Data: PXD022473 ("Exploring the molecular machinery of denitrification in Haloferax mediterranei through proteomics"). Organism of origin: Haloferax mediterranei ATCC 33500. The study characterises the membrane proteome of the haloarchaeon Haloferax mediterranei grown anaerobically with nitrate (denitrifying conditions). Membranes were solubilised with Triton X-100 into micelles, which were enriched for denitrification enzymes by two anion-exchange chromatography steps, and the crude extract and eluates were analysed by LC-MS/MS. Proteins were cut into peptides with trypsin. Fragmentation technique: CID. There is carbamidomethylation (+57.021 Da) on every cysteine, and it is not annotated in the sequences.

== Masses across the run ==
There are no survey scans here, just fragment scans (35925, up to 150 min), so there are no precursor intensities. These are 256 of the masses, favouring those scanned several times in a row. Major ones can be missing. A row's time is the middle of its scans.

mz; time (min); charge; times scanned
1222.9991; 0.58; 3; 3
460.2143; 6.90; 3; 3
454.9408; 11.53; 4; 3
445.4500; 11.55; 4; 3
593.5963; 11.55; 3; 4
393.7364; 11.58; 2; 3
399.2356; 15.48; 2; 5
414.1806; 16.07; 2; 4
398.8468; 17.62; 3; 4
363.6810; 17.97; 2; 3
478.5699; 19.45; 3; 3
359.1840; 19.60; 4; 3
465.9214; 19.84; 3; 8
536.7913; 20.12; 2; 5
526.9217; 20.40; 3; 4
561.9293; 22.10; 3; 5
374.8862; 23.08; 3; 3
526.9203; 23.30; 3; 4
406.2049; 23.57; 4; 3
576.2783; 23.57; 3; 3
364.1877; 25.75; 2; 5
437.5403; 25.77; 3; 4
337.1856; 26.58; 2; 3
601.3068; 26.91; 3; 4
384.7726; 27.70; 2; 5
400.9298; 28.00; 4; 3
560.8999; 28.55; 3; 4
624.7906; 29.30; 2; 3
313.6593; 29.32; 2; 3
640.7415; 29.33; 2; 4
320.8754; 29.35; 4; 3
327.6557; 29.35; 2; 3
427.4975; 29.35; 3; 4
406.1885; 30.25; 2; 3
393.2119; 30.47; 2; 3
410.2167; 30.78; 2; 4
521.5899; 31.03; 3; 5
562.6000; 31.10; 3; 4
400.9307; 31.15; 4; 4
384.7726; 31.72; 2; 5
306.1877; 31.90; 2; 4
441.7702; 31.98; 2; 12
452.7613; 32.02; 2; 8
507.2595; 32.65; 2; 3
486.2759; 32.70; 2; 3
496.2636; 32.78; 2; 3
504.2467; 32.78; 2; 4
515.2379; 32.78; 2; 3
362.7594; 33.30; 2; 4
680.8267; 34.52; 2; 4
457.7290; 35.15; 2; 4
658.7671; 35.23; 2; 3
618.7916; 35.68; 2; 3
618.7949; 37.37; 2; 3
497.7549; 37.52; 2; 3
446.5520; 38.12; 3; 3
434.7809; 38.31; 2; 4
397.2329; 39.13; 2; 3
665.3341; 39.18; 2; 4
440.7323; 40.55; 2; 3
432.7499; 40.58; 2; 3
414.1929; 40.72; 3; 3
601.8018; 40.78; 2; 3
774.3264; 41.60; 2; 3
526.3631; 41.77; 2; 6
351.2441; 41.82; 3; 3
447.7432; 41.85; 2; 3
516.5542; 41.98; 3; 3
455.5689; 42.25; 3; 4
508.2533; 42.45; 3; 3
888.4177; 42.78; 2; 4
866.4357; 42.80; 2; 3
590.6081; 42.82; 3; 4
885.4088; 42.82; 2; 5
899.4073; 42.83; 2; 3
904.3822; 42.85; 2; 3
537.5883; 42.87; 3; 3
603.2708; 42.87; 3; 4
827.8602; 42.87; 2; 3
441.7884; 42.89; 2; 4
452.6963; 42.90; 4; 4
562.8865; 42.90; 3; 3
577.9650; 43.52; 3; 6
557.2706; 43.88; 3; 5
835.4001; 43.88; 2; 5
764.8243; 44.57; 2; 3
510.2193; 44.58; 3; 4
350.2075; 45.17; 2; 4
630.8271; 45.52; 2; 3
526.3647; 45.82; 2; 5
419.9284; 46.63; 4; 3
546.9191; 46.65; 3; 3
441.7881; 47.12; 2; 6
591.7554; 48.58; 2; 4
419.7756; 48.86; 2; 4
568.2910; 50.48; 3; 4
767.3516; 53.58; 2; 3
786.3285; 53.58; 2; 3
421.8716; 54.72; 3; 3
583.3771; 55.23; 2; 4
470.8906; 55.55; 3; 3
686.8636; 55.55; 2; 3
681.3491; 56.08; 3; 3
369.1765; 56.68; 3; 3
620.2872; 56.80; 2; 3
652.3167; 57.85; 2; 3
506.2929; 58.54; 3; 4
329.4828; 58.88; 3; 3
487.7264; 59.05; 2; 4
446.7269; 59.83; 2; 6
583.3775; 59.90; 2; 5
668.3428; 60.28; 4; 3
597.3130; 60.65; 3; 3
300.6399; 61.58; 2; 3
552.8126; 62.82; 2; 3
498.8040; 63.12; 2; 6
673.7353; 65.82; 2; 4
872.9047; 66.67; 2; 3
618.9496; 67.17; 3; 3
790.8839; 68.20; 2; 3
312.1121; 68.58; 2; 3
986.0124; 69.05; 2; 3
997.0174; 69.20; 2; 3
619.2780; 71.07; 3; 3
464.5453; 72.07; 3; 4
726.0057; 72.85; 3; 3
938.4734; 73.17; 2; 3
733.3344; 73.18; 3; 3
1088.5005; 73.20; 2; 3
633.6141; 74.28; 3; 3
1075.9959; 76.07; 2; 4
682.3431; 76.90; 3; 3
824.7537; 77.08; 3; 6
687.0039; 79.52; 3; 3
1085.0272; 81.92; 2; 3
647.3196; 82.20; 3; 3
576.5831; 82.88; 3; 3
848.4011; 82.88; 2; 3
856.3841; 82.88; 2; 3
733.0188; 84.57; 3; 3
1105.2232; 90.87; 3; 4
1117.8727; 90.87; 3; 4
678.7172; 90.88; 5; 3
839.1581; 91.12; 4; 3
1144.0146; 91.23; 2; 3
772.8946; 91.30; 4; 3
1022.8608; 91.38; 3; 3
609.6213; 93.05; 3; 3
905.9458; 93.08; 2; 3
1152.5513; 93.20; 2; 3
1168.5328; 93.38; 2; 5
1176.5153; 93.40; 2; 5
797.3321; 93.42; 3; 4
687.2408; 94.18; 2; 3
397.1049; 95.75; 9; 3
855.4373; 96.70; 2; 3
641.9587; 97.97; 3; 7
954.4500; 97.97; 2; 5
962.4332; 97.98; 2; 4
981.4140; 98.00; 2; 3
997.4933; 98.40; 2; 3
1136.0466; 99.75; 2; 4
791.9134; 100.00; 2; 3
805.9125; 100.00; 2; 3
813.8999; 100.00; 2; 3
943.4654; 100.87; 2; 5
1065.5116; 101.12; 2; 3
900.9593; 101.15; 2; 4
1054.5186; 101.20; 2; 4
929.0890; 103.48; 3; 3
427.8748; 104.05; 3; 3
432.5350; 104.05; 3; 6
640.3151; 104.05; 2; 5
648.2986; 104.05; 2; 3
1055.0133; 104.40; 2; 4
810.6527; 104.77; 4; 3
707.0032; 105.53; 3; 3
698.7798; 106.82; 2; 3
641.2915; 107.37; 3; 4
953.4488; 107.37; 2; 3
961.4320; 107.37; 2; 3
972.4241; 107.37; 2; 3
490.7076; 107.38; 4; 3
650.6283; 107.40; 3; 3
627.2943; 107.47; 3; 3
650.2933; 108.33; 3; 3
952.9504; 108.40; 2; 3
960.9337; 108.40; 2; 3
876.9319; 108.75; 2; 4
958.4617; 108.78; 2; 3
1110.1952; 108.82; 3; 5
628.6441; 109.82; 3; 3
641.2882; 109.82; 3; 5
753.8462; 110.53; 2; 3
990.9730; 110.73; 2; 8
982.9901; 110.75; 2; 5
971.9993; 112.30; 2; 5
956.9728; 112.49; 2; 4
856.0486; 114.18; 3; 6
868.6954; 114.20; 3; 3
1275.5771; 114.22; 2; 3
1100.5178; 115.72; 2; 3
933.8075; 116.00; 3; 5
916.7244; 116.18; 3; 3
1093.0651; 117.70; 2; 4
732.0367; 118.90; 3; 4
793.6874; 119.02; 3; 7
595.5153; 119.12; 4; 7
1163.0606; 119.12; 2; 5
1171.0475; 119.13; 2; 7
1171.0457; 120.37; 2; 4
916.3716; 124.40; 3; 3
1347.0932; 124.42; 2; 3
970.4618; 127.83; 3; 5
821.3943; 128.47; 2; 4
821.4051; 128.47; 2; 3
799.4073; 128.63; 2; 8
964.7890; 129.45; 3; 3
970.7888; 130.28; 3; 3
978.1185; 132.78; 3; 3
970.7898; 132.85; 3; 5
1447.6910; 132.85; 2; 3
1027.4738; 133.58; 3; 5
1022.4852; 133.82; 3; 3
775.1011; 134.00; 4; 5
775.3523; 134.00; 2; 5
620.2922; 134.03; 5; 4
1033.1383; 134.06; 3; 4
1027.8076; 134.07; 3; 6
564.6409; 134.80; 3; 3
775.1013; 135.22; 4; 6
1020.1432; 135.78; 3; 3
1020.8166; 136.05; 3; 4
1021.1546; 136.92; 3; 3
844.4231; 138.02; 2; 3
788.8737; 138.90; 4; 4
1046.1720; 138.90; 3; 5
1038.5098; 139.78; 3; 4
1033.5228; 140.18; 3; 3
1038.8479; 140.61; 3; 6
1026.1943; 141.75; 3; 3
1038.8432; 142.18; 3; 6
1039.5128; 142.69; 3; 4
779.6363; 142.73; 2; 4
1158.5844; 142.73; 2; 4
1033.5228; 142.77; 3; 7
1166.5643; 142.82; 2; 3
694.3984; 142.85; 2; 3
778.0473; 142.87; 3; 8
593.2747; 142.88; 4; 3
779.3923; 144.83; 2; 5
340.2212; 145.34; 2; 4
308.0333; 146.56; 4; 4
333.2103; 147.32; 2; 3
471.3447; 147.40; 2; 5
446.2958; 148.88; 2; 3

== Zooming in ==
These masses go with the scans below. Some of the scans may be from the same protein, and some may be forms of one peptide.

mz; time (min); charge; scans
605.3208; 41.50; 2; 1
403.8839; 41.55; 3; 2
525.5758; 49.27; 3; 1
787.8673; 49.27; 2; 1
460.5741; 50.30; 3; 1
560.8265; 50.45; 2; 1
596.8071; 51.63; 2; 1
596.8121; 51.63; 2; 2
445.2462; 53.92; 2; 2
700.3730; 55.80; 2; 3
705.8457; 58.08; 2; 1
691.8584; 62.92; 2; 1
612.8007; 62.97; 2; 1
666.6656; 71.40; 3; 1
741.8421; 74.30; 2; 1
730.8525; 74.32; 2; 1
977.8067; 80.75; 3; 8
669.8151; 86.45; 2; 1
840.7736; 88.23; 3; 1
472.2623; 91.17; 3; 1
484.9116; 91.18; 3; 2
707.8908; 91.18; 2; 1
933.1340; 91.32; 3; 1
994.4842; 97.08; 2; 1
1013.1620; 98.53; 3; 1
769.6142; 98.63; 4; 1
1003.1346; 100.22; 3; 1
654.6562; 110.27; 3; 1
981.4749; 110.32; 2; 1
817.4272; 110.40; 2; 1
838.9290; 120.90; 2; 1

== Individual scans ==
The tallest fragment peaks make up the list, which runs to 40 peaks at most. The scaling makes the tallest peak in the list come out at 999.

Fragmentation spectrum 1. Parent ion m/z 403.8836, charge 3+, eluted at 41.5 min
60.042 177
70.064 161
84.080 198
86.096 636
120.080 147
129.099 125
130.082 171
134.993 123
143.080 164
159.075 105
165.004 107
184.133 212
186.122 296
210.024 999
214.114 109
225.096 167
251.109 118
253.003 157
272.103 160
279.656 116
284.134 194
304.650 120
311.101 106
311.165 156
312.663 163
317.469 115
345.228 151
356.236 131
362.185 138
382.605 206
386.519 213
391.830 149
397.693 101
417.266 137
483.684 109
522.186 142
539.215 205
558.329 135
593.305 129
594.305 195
Potential peptides: {"QHGTDLAAALGR": "90%"}
Explained peaks:
- imm(L/I), 86.096
- y3, 345.228
- b8 2+, 397.693
- b5-NH3, 522.186
- b5, 539.215
- y6, 558.329

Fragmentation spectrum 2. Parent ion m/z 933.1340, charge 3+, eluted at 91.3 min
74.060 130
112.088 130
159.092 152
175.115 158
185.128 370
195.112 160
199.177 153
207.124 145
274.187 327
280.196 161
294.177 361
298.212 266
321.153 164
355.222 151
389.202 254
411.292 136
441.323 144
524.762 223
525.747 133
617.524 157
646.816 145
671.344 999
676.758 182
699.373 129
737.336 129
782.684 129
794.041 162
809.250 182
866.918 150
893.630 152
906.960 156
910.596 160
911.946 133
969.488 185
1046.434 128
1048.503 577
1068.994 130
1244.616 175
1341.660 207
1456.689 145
Potential peptides: {"AILLGWDAETNTGNPPVPNDYVADVR": "90%"}
Explained peaks:
- imm(T), 74.060
- imm(R-NH3), 112.088
- imm(W), 159.092
- b2, 185.128
- y3 2+, 195.112
- y2, 274.187
- b3, 298.212
- b4, 411.292
- y9 2+, 524.762
- y12 2+, 671.344
- b9, 969.488
- y9, 1048.503
- y11, 1244.616
- y12, 1341.660
- b14, 1456.689

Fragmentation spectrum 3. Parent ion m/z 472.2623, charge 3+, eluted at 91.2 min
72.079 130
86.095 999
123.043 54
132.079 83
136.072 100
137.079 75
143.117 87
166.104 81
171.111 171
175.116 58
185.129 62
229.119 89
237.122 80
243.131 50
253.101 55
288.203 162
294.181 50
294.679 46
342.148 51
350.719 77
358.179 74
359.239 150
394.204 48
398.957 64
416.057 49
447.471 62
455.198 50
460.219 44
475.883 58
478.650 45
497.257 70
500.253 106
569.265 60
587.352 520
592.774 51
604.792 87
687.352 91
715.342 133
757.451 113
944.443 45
Potential peptides: {"WALESAGLDLALR": "99%"}
Explained peaks:
- imm(L/I), 86.095
- int(GL-CO), 143.117
- int(GL), 171.111
- y1, 175.116
- int(AL), 185.129
- int(LD), 229.119
- y2, 288.203
- y5 2+, 294.181
- y6 2+, 350.719
- y3, 359.239
- b4, 500.253
- b5-H2O, 569.265
- y5, 587.352
- b7, 715.342
- y7, 757.451

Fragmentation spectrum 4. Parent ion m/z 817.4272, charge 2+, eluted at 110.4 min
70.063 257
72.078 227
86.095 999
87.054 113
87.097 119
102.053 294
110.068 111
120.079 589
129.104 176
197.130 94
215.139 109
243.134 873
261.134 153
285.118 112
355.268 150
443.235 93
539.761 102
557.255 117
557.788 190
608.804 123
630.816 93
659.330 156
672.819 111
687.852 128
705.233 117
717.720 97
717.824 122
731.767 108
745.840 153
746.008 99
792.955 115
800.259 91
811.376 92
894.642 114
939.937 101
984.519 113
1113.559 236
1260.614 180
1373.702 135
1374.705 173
Potential peptides: {"KLLWENAEEFLEL": "90%"}
Explained peaks:
- imm(L/I), 86.095
- imm(N), 87.054
- imm(L/I) 13C, 87.097
- imm(F), 120.079
- y2-H2O, 243.134
- b3, 355.268
- b10 2+, 630.816
- b8, 984.519
- b9, 1113.559
- b10, 1260.614
- b11, 1373.702
- b11 13C, 1374.705

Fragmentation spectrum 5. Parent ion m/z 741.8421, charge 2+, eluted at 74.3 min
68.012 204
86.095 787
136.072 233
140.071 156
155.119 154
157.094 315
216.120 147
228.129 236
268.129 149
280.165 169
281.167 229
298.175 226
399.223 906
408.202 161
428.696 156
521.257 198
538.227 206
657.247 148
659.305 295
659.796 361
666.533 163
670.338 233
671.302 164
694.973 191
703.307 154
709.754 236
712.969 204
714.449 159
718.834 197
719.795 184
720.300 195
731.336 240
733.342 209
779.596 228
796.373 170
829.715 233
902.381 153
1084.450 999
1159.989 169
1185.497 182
Potential peptides: {"SPLTPSNDPSGLEF with a sodium ion in place of a proton (+21.982 Da); the site is not settled": "30%"}
Explained peaks:
- imm(L/I), 86.095
- a2, 157.094
- b3-H2O, 280.165
- b3, 298.175
- b4, 399.223
- y6, 671.302
- y10, 1084.450
- y11, 1185.497

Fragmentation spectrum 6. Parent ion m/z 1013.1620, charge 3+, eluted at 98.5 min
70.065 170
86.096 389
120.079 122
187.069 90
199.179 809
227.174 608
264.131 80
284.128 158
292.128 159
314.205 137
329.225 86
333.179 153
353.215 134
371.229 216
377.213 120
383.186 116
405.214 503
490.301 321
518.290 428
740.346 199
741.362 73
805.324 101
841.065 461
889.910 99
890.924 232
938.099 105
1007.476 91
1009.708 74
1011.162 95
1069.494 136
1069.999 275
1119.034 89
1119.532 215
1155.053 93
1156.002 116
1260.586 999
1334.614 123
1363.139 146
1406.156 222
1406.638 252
Potential peptides: {"IISGFPDAVIEDPEFTDETRPLFDGEK": "90%"}
Explained peaks:
- imm(P), 70.065
- imm(L/I), 86.096
- imm(F), 120.079
- int(DA), 187.069
- a2, 199.179
- b2, 227.174
- int(SGF), 292.128
- b3, 314.205
- y3, 333.179
- b4-H2O, 353.215
- b4, 371.229
- int(ISGF), 405.214
- a5, 490.301
- b5, 518.290
- y15 2+, 890.924
- parent-NH3 3+, 1007.476
- y18 2+, 1069.494
- y18 2+ 13C, 1069.999
- y19 2+, 1119.034
- y19 2+ 13C, 1119.532
- y22 2+, 1260.586
- y25 2+, 1406.156

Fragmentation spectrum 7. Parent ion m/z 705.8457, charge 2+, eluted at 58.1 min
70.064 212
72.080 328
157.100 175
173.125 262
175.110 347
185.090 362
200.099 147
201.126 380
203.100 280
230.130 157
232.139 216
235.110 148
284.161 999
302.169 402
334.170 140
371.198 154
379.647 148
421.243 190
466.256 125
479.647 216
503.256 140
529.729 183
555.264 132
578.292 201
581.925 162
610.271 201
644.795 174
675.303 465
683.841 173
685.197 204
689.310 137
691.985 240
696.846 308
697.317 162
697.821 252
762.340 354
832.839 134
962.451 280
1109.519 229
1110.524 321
Potential peptides: {"TTVFSLSGDGDVGR": "99%"}
Explained peaks:
- imm(V), 72.080
- a2, 175.110
- b2-H2O, 185.090
- b2, 203.100
- y2, 232.139
- b3-H2O, 284.161
- b3, 302.169
- y5, 503.256
- y11 2+, 555.264
- y7, 675.303
- parent-H2O 2+, 696.846
- y8, 762.340
- y10, 962.451
- y11, 1109.519

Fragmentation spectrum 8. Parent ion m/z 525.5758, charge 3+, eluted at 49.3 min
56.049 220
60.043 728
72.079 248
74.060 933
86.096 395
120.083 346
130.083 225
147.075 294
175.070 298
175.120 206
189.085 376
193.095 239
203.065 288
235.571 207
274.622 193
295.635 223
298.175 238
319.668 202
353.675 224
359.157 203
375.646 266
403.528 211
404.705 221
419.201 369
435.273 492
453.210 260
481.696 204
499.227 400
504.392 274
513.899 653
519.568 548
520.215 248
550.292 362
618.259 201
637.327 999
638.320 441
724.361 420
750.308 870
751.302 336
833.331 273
Potential peptides: {"DRFESDTSSDFLR": "99%"}
Explained peaks:
- imm(T), 74.060
- imm(L/I), 86.096
- imm(F), 120.083
- int(SS-CO), 147.075
- int(SS), 175.070
- y1, 175.120
- int(TS), 189.085
- int(SD), 203.065
- b4 2+, 274.622
- y6-H2O 2+, 353.675
- b3, 419.201
- y3, 435.273
- parent-H2O 3+, 519.568
- y4, 550.292
- b5-NH3, 618.259
- y5, 637.327
- y6, 724.361
- b6, 750.308
- b7-H2O, 833.331

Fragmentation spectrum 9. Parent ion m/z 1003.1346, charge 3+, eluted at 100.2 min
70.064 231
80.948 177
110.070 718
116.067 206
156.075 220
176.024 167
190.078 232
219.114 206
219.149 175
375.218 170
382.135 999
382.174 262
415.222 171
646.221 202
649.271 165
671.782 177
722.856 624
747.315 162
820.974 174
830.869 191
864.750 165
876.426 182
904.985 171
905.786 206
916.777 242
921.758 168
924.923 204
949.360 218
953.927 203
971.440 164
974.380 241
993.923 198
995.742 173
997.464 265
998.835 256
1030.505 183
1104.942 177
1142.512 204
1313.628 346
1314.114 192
Potential peptides: {"DEHPDFFIGFGSVDPLKDDCVEEAIR": "60%"}
Explained peaks:
- imm(P), 70.064
- imm(H), 110.070
- b3, 382.135
- y12 2+, 722.856
- b15 2+, 830.869
- y7, 876.426
- parent-NH3 3+, 997.464
- y23 2+, 1313.628

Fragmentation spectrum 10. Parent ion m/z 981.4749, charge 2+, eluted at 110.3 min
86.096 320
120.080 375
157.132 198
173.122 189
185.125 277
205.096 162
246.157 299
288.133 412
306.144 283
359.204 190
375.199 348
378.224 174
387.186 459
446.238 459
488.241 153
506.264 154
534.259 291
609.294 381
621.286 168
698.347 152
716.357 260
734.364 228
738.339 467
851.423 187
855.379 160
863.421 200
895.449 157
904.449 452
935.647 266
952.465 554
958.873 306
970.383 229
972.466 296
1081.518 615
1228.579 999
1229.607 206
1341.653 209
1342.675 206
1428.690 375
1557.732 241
Potential peptides: {"FGTVESLFETIEYAEAR": "99%"}
Explained peaks:
- imm(L/I), 86.096
- imm(F), 120.080
- b2, 205.096
- y2, 246.157
- b3-H2O, 288.133
- b3, 306.144
- y3, 375.199
- int(GTVE), 387.186
- y4, 446.238
- b5, 534.259
- y5, 609.294
- b6, 621.286
- b7-H2O, 716.357
- b7, 734.364
- y6, 738.339
- y7, 851.423
- b8-H2O, 863.421
- y8, 952.465
- parent-H2O 2+, 972.466
- y9, 1081.518
- y10, 1228.579
- y11, 1341.653
- y12, 1428.690
- y13, 1557.732

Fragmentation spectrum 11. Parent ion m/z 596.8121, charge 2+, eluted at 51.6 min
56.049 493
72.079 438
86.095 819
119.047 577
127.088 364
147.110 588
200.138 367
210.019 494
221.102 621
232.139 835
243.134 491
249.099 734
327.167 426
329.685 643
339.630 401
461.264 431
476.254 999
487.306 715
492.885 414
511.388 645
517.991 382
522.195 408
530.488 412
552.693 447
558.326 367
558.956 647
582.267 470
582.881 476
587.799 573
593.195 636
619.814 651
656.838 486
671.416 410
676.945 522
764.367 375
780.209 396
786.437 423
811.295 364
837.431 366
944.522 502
Potential peptides: {"[Gln->pyro-Glu]-QHGTDLAAALGR": "99%"}
Explained peaks:
- imm(L/I), 86.095
- a2, 221.102
- y2, 232.139
- b2, 249.099
- y5, 487.306
- b5, 522.195
- y6, 558.326
- parent-H2O 2+, 587.799
- y7, 671.416
- y8, 786.437
- y10, 944.522

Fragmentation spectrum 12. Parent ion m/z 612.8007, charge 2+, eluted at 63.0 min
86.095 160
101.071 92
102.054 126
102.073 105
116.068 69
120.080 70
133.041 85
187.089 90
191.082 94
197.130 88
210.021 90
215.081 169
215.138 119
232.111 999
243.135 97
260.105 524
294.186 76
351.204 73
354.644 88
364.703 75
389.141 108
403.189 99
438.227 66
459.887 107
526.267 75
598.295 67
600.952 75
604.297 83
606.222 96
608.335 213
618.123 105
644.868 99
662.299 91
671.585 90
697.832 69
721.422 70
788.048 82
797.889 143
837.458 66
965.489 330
Potential peptides: {"CVEDLGLSGFK": "99%"}
Explained peaks:
- imm(L/I), 86.095
- imm(E), 102.054
- imm(F), 120.080
- a1, 133.041
- a2, 232.111
- b2, 260.105
- y2, 294.186
- y3, 351.204
- b3, 389.141
- y4, 438.227
- parent-NH3 2+, 604.297
- y6, 608.335
- y7, 721.422
- y9, 965.489

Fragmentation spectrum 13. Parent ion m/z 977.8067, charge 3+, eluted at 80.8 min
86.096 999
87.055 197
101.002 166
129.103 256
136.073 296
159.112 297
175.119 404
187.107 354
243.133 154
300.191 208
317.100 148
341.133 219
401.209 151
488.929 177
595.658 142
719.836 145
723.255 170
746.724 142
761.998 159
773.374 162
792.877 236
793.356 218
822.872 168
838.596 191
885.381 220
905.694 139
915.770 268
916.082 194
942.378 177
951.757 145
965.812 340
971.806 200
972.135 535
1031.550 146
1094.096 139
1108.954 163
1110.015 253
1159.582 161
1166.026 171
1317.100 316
Potential peptides: unknown

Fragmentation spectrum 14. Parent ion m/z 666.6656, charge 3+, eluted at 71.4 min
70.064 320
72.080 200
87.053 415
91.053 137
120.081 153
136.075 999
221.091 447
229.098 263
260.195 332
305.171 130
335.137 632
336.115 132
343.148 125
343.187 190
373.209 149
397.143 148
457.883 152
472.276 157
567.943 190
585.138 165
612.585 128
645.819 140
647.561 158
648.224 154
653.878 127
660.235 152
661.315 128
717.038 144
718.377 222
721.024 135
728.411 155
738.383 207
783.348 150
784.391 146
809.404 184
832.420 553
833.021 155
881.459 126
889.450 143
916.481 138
Potential peptides: {"YGNPMLIDDVAAEHPDLK": "90%"}
Explained peaks:
- imm(P), 70.064
- imm(V), 72.080
- imm(Y), 136.075
- b2, 221.091
- int(PM), 229.098
- y2, 260.195
- y5 2+, 305.171
- b3, 335.137
- y4, 472.276
- y13 2+, 718.377
- y6, 738.383
- y7, 809.404
- y15 2+, 832.420
- y16 2+, 889.450

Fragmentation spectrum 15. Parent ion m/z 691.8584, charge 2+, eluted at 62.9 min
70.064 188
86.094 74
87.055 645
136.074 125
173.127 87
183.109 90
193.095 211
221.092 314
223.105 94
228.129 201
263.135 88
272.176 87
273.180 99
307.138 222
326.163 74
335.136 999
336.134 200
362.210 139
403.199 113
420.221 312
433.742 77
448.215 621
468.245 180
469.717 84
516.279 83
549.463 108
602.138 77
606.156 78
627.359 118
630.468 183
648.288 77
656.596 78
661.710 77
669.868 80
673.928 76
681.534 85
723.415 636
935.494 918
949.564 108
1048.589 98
Potential peptides: {"GYNLPDPPSGLPR": "90%"}
Explained peaks:
- imm(P), 70.064
- imm(L/I), 86.094
- imm(N), 87.055
- imm(Y), 136.074
- a2, 193.095
- b2, 221.092
- y2, 272.176
- a3, 307.138
- b3, 335.136
- y7 2+, 362.210
- a4, 420.221
- b4, 448.215
- y9 2+, 468.245
- y10-NH3 2+, 516.279
- y7, 723.415
- y9, 935.494
- y10, 1048.589

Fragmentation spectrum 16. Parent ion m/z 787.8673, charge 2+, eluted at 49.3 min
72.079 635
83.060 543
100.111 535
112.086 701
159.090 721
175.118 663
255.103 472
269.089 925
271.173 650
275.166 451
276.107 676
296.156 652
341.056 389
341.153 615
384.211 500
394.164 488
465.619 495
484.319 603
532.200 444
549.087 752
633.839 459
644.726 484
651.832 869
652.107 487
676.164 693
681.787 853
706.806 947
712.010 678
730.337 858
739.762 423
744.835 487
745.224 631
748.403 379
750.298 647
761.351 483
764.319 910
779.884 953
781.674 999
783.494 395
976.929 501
Potential peptides: {"DRFESDTSSDFLR": "90%"}
Explained peaks:
- imm(R-NH3), 112.086
- y1, 175.118
- y2-NH3, 271.173
- y12 2+, 730.337
- b6, 750.298

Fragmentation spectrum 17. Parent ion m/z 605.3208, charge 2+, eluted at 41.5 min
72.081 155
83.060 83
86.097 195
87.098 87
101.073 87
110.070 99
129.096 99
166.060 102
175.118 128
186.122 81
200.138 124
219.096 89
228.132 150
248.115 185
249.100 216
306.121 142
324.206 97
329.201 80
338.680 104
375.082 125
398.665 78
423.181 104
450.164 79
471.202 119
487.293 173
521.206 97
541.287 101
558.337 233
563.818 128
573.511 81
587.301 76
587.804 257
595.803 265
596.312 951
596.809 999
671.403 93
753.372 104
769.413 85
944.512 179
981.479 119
Potential peptides: {"QHGTDLAAALGR": "90%"}
Explained peaks:
- imm(L/I), 86.097
- a1, 101.073
- imm(H), 110.070
- y1, 175.118
- b2-H2O, 248.115
- b2-NH3, 249.100
- b3-NH3, 306.121
- y5, 487.293
- b5-H2O, 521.206
- y11 2+, 541.287
- y6, 558.337
- parent-H2O 2+, 596.312
- parent-NH3 2+, 596.809
- y8-NH3, 769.413
- y10, 944.512

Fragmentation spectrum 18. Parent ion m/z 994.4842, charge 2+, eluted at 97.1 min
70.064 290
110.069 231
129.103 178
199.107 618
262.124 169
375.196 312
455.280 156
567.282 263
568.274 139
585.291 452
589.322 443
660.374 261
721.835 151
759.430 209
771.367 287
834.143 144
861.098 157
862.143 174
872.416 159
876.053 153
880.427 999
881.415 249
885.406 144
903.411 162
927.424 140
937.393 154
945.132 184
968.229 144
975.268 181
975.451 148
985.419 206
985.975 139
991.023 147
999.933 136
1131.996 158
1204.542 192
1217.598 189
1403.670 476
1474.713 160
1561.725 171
Potential peptides: {"LDPTSAWDDDLVATLAER": "99%"}
Explained peaks:
- imm(P), 70.064
- int(PT), 199.107
- y3, 375.196
- b6-H2O, 567.282
- b6, 585.291
- y5, 589.322
- y6, 660.374
- y7, 759.430
- b7, 771.367
- y16 2+, 880.427
- parent-NH3 2+, 985.975
- y11, 1217.598
- y12, 1403.670
- y13, 1474.713
- y14, 1561.725

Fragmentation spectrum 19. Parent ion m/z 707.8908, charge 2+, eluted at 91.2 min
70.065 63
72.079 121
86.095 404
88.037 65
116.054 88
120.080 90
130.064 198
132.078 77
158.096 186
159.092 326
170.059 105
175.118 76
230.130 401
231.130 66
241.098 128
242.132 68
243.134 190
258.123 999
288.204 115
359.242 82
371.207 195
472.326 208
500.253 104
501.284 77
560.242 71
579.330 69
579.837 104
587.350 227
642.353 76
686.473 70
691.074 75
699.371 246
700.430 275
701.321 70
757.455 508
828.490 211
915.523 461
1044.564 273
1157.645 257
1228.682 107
The same neutral mass as scan 3, at another charge and at about the same time. Recurring here: scan 3's b4, y1, y2, y3, y5 and y7.
Potential peptides: {"WALESAGLDLALR": "99%"}
Explained peaks:
- imm(L/I), 86.095
- imm(W), 159.092
- y1, 175.118
- a2, 230.130
- int(LE), 243.134
- b2, 258.123
- y2, 288.204
- y3, 359.242
- b3, 371.207
- y4, 472.326
- b4, 500.253
- y11 2+, 579.330
- y5, 587.350
- parent-NH3 2+, 699.371
- y6, 700.430
- y7, 757.455
- y8, 828.490
- y9, 915.523
- y10, 1044.564
- y11, 1157.645
- y12, 1228.682

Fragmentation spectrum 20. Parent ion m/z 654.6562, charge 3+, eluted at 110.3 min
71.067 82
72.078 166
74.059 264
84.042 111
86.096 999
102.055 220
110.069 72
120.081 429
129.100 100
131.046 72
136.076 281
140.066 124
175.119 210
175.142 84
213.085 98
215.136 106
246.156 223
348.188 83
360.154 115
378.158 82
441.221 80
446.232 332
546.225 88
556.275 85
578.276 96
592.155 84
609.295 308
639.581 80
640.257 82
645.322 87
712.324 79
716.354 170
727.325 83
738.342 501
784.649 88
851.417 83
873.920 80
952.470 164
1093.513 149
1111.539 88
The same neutral mass as scan 10, in a different charge state and at about the same time. Recurring here: scan 10's y2, y4, y5, y6, y7 and y8.
Potential peptides: {"FGTVESLFETIEYAEAR": "90%"}
Explained peaks:
- imm(V), 72.078
- imm(T), 74.059
- imm(L/I), 86.096
- imm(E), 102.055
- imm(F), 120.081
- imm(Y), 136.076
- y1, 175.119
- int(TI), 215.136
- y2, 246.156
- int(SLF), 348.188
- y4, 446.232
- y5, 609.295
- b7-H2O, 716.354
- y6, 738.342
- y7, 851.417
- y8, 952.470
- b10-H2O, 1093.513
- b10, 1111.539

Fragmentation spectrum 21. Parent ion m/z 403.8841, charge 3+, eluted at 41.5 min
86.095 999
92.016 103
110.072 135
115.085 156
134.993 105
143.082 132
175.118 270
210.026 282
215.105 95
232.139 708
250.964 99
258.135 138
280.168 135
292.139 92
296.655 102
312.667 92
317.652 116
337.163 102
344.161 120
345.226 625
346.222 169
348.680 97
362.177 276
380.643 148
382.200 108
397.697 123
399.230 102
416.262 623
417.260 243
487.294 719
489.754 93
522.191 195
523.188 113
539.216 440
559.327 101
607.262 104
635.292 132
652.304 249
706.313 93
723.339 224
Same precursor as scan 1 and at about the same time. The peaks in common include scan 1's b5, b8 2+ and y3.
Potential peptides: {"QHGTDLAAALGR": "99%"}
Explained peaks:
- imm(L/I), 86.095
- imm(H), 110.072
- int(AA-CO), 115.085
- int(AA), 143.082
- y1, 175.118
- y2, 232.139
- b6-H2O 2+, 317.652
- y3, 345.226
- b7 2+, 362.177
- b8 2+, 397.697
- y4-NH3, 399.230
- y4, 416.262
- y5, 487.294
- b10 2+, 489.754
- b5-NH3, 522.191
- b5, 539.216
- b6, 652.304
- b7-NH3, 706.313
- b7, 723.339

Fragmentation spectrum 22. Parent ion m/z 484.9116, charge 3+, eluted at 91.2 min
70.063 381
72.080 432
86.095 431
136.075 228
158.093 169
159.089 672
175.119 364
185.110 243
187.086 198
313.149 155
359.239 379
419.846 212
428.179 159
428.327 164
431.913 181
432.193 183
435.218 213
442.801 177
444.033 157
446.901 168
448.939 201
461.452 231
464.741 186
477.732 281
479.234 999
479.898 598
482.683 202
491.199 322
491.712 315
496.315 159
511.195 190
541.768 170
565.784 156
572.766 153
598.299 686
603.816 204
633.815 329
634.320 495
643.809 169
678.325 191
Against scan 19, the neutral mass is about 37.95 Da heavier. Shared peaks include that scan's y1 and y3. Moved by the same mass, divided by the ion's charge: that scan's y11 2+ to 598.299.
Potential peptides: {"WALESAGLDLALR with a calcium ion in place of two protons (+37.947 Da) (unlocalised)": "90%"}
Explained peaks:
- imm(L/I), 86.095
- y1-NH3, 158.093
- imm(W), 159.089
- y1, 175.119
- y5 2+, 313.149
- y3, 359.239
- parent-NH3 3+, 479.234
- y10 2+, 541.768
- y11 2+, 598.299
- y12 2+, 633.815
- y12 2+ 13C, 634.320

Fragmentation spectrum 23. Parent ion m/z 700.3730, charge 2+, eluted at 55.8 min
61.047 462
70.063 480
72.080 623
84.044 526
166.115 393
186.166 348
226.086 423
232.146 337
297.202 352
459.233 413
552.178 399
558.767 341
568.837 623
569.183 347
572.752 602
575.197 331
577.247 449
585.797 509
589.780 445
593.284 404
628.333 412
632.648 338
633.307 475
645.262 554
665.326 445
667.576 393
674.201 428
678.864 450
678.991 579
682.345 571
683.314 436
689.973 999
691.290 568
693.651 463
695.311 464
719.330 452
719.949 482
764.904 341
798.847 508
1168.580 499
Potential peptides: no reliable match

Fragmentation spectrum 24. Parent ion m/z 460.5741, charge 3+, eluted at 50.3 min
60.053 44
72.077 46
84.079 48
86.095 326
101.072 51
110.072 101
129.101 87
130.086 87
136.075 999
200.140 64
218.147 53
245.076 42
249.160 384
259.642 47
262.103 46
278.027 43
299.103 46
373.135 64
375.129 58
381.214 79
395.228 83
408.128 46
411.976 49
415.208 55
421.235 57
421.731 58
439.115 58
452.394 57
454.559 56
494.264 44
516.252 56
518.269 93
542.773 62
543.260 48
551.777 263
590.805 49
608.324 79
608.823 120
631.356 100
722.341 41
Potential peptides: {"YIDEQVLHYAK picked at isotope +1": "99%"}
Explained peaks:
- imm(K-NH3), 84.079
- imm(L/I), 86.095
- imm(Q), 101.072
- imm(H), 110.072
- y1-H2O, 129.101
- y1-NH3, 130.086
- imm(Y), 136.075
- y2-H2O, 200.140
- y2, 218.147
- int(DE), 245.076
- a2, 249.160
- y4 2+, 259.642
- int(DEQ), 373.135
- y3, 381.214
- y7-NH3 2+, 421.235
- parent-NH3 3+, 454.559
- y8 2+, 494.264
- y4, 518.269
- y9-H2O 2+, 542.773
- y9-NH3 2+, 543.260
- y9 2+, 551.777
- y10 2+, 608.324
- y10 2+ 13C, 608.823
- y5, 631.356

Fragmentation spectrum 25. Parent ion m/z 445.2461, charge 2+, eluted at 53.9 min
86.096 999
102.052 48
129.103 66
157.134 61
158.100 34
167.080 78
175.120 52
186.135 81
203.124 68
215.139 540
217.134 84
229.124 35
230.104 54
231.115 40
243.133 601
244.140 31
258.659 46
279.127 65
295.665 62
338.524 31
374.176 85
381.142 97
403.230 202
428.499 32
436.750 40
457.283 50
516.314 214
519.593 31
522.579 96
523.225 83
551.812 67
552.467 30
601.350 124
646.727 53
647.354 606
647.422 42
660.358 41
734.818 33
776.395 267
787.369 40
Potential peptides: {"IEMLLDR": "98%"}
Explained peaks:
- imm(L/I), 86.096
- y1, 175.120
- a2, 215.139
- b2, 243.133
- y4 2+, 258.659
- b3, 374.176
- y3, 403.230
- y4, 516.314
- y5, 647.354
- y6, 776.395

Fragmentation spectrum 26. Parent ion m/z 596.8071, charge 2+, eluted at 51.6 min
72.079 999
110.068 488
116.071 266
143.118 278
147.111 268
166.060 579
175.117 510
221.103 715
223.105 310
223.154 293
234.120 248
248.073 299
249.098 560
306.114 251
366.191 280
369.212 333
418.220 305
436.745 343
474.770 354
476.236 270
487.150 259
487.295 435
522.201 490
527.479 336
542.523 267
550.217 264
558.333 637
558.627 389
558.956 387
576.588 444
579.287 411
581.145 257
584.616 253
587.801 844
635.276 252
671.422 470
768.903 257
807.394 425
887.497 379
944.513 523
The same precursor as scan 11 and at about the same time. Shared peaks include scan 11's b2, b5, y5, y6, y7 and y10.
Potential peptides: {"[Gln->pyro-Glu]-QHGTDLAAALGR": "99%"}
Explained peaks:
- imm(H), 110.068
- y1, 175.117
- a2, 221.103
- b2, 249.098
- b3, 306.114
- y5, 487.295
- b5, 522.201
- y6, 558.333
- parent-H2O 2+, 587.801
- b6, 635.276
- y7, 671.422
- y9, 887.497
- y10, 944.513

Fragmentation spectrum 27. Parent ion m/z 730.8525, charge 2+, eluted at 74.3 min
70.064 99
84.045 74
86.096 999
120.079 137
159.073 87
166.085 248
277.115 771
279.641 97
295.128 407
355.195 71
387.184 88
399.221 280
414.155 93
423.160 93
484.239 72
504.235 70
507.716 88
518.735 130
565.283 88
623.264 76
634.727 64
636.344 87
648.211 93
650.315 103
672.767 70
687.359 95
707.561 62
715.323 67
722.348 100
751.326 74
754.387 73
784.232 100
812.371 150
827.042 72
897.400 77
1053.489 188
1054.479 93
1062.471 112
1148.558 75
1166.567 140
Potential peptides: {"SPLTPSNDPSGLEF": "90%"}
Explained peaks:
- imm(P), 70.064
- imm(E-H2O), 84.045
- imm(L/I), 86.096
- imm(F), 120.079
- y1, 166.085
- y2-H2O, 277.115
- y2, 295.128
- int(PSGL), 355.195
- int(SGLE), 387.184
- b4, 399.221
- int(PSGLE), 484.239
- parent-NH3 2+, 722.348
- b8, 812.371
- b11, 1053.489
- y10, 1062.471
- b12-H2O, 1148.558
- b12, 1166.567

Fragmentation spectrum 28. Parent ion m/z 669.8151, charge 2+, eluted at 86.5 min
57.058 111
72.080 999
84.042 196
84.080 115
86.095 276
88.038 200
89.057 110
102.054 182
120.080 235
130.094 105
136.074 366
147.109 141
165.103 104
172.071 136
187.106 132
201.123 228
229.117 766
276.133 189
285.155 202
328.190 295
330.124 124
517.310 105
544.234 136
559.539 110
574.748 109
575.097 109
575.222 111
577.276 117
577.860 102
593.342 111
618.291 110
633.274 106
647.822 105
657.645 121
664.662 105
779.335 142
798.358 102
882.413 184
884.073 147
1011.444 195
Potential peptides: {"DLVESFAESWR": "90%"}
Explained peaks:
- imm(V), 72.080
- imm(L/I), 86.095
- a1, 88.038
- imm(E), 102.054
- imm(F), 120.080
- a2, 201.123
- b2, 229.117
- b3, 328.190
- y4, 577.276
- y7, 882.413
- y8, 1011.444

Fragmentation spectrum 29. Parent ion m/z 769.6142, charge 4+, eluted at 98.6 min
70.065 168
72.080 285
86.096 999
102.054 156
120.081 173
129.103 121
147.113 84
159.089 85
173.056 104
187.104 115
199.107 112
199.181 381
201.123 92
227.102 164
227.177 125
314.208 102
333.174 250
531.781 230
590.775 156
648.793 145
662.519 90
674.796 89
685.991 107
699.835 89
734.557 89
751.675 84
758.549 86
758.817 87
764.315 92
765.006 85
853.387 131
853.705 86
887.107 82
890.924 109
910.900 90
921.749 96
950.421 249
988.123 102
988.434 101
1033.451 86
Potential peptides: {"IISGFPDAVIEDPEFTDETRPLFDGEK plus a potassium ion in place of a proton (+37.956 Da), site not determined": "40%"}
Explained peaks:
- imm(P), 70.065
- imm(V), 72.080
- imm(L/I), 86.096
- imm(E), 102.054
- imm(F), 120.081
- y1-H2O, 129.103
- y1, 147.113
- int(DG), 173.056
- int(PE-CO), 199.107
- a2, 199.181
- int(IS), 201.123
- int(PE), 227.102
- b2, 227.177
- b3, 314.208
- y3, 333.174
- y9 2+, 531.781
- y22 3+, 853.387
- y15 2+, 890.924
- y25 3+, 950.421
- y26 3+, 988.123

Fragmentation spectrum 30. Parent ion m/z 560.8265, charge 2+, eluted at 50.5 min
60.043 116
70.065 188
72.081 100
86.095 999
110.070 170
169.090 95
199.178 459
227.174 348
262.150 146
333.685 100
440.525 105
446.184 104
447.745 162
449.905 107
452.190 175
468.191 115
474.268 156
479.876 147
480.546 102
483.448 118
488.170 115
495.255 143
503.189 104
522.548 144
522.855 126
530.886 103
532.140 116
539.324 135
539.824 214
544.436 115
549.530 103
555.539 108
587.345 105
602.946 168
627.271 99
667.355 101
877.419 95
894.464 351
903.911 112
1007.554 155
Potential peptides: {"ILDLK[Carbamyl]GQYK": "85%", "ILDLKGQYK[Carbamyl]": "5%"}
The doubt is over which residue is modified.
Explained peaks for the leading candidate:
- imm(L/I), 86.095
- a2, 199.178
- b2, 227.174
- y5 2+, 333.685
- y7 2+, 447.745
- y4, 495.255
- y7, 894.464
- y8, 1007.554

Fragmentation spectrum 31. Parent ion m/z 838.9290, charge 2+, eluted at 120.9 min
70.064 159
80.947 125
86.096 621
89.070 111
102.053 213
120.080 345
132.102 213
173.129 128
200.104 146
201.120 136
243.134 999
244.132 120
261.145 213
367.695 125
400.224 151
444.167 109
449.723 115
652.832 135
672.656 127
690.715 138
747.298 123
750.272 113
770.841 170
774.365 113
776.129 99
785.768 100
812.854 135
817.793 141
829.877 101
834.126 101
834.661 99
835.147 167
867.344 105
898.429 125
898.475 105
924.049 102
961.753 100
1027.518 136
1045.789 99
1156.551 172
Potential peptides: {"K[Carbamyl]LLWENAEEFLEL": "30%", "[Carbamyl]-KLLWENAEEFLEL": "10%"}
The doubt is over which residue is modified.
Explained peaks for the leading candidate:
- imm(L/I), 86.096
- imm(E), 102.053
- imm(F), 120.080
- y1, 132.102
- y2-H2O, 243.134
- y2, 261.145
- b7, 898.475
- b8, 1027.518
- b9, 1156.551

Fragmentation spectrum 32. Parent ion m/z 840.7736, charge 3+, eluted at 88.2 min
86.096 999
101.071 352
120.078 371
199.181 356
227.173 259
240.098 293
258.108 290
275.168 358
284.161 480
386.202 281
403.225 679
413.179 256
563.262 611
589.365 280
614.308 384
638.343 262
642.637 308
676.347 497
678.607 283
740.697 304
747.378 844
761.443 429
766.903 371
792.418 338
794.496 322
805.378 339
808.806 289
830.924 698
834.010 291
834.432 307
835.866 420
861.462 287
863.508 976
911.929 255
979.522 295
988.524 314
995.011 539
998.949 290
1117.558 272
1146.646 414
Potential peptides: {"ILIAHPAFPWEQEQLAICQQK": "99%"}
Explained peaks:
- imm(L/I), 86.096
- imm(Q), 101.071
- imm(F), 120.078
- a2, 199.181
- b2, 227.173
- int(EQ-H2O), 240.098
- int(EQ), 258.108
- y2, 275.168
- y3-NH3, 386.202
- y3, 403.225
- int(PWE), 413.179
- y4, 563.262
- y10-H2O 2+, 614.308
- b11 2+, 638.343
- y5, 676.347
- y6, 747.378
- b13 2+, 766.903
- b14 2+, 830.924
- b8, 863.508
- b17 2+, 979.522
- y8, 988.524
- y9, 1117.558
- b10, 1146.646

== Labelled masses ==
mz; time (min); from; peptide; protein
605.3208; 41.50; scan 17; QHGTDLAAALGR; Enolase (I3R720)
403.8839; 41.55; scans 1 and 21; QHGTDLAAALGR; Enolase (I3R720)
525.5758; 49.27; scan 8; DRFESDTSSDFLR; Enolase (I3R720)
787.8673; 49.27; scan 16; DRFESDTSSDFLR; Enolase (I3R720)
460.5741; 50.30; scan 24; YIDEQVLHYAK picked at isotope +1; Amidohydrolase (I3RB92)
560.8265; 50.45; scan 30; ILDLK[Carbamyl]GQYK (site uncertain); Enolase (I3R720)
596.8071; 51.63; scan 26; [Gln->pyro-Glu]-QHGTDLAAALGR; Enolase (I3R720)
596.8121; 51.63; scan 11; [Gln->pyro-Glu]-QHGTDLAAALGR; Enolase (I3R720)
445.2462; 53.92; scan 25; IEMLLDR; Enolase (I3R720)
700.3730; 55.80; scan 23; not assigned; -
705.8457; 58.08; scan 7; TTVFSLSGDGDVGR; Enolase (I3R720)
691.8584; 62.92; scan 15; GYNLPDPPSGLPR; Enolase (I3R720)
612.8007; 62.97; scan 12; CVEDLGLSGFK; Amidohydrolase (I3RB92)
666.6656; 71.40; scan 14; YGNPMLIDDVAAEHPDLK; Amidohydrolase (I3RB92)
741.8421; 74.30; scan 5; SPLTPSNDPSGLEF with a sodium ion in place of a proton (+21.982 Da) (unlocalised) (only a guess); Enolase (I3R720), if the peptide is right
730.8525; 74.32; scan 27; SPLTPSNDPSGLEF; Enolase (I3R720)
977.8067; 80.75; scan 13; not assigned; -
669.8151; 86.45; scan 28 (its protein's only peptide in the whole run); DLVESFAESWR; Thioredoxin domain protein (I3R5E4) (rests on one peptide)
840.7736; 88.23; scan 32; ILIAHPAFPWEQEQLAICQQK; Amidohydrolase (I3RB92)
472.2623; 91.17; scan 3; WALESAGLDLALR; Enolase (I3R720)
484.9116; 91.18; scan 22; WALESAGLDLALR, carrying a calcium ion in place of two protons (+37.947 Da) at an undetermined site; Enolase (I3R720)
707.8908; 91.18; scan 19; WALESAGLDLALR; Enolase (I3R720)
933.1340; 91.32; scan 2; AILLGWDAETNTGNPPVPNDYVADVR; Amidohydrolase (I3RB92)
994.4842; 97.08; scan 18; LDPTSAWDDDLVATLAER; Enolase (I3R720)
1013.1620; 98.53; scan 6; IISGFPDAVIEDPEFTDETRPLFDGEK; Enolase (I3R720)
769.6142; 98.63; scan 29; IISGFPDAVIEDPEFTDETRPLFDGEK, carrying a potassium ion in place of a proton (+37.956 Da) at an undetermined site (only a guess); Enolase (I3R720), if the peptide is right
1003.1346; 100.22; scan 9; DEHPDFFIGFGSVDPLKDDCVEEAIR (uncertain); Amidohydrolase (I3RB92), if the peptide is right
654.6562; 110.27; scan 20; FGTVESLFETIEYAEAR; Enolase (I3R720)
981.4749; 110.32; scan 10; FGTVESLFETIEYAEAR; Enolase (I3R720)
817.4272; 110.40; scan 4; KLLWENAEEFLEL; Amidohydrolase (I3RB92)
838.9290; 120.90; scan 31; K[Carbamyl]LLWENAEEFLEL (only a guess); Amidohydrolase (I3RB92), if the peptide is right

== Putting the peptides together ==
- Scans 1, 3, 6, 7, 8, 10, 11, 15, 16, 17, 18, 19, 20, 21, 22, 25, 26, 27 and 30: 11 peptides of Enolase (HFX_2343, I3R720). These scans cover residues 20-32, 34-47, 107-131, 153-159, 167-184, 189-197, 213-239, 271-287 and 325-351 of its 351 residues. Scans 5 and 29 may belong here too.
- Scans 2, 4, 12, 14, 24 and 32: 6 peptides of Amidohydrolase (HFX_6382, I3RB92). These scans cover residues 64-89, 116-126, 178-216, 230-240 and 278-290 of its 290 residues. Scans 9 and 31 may belong here too.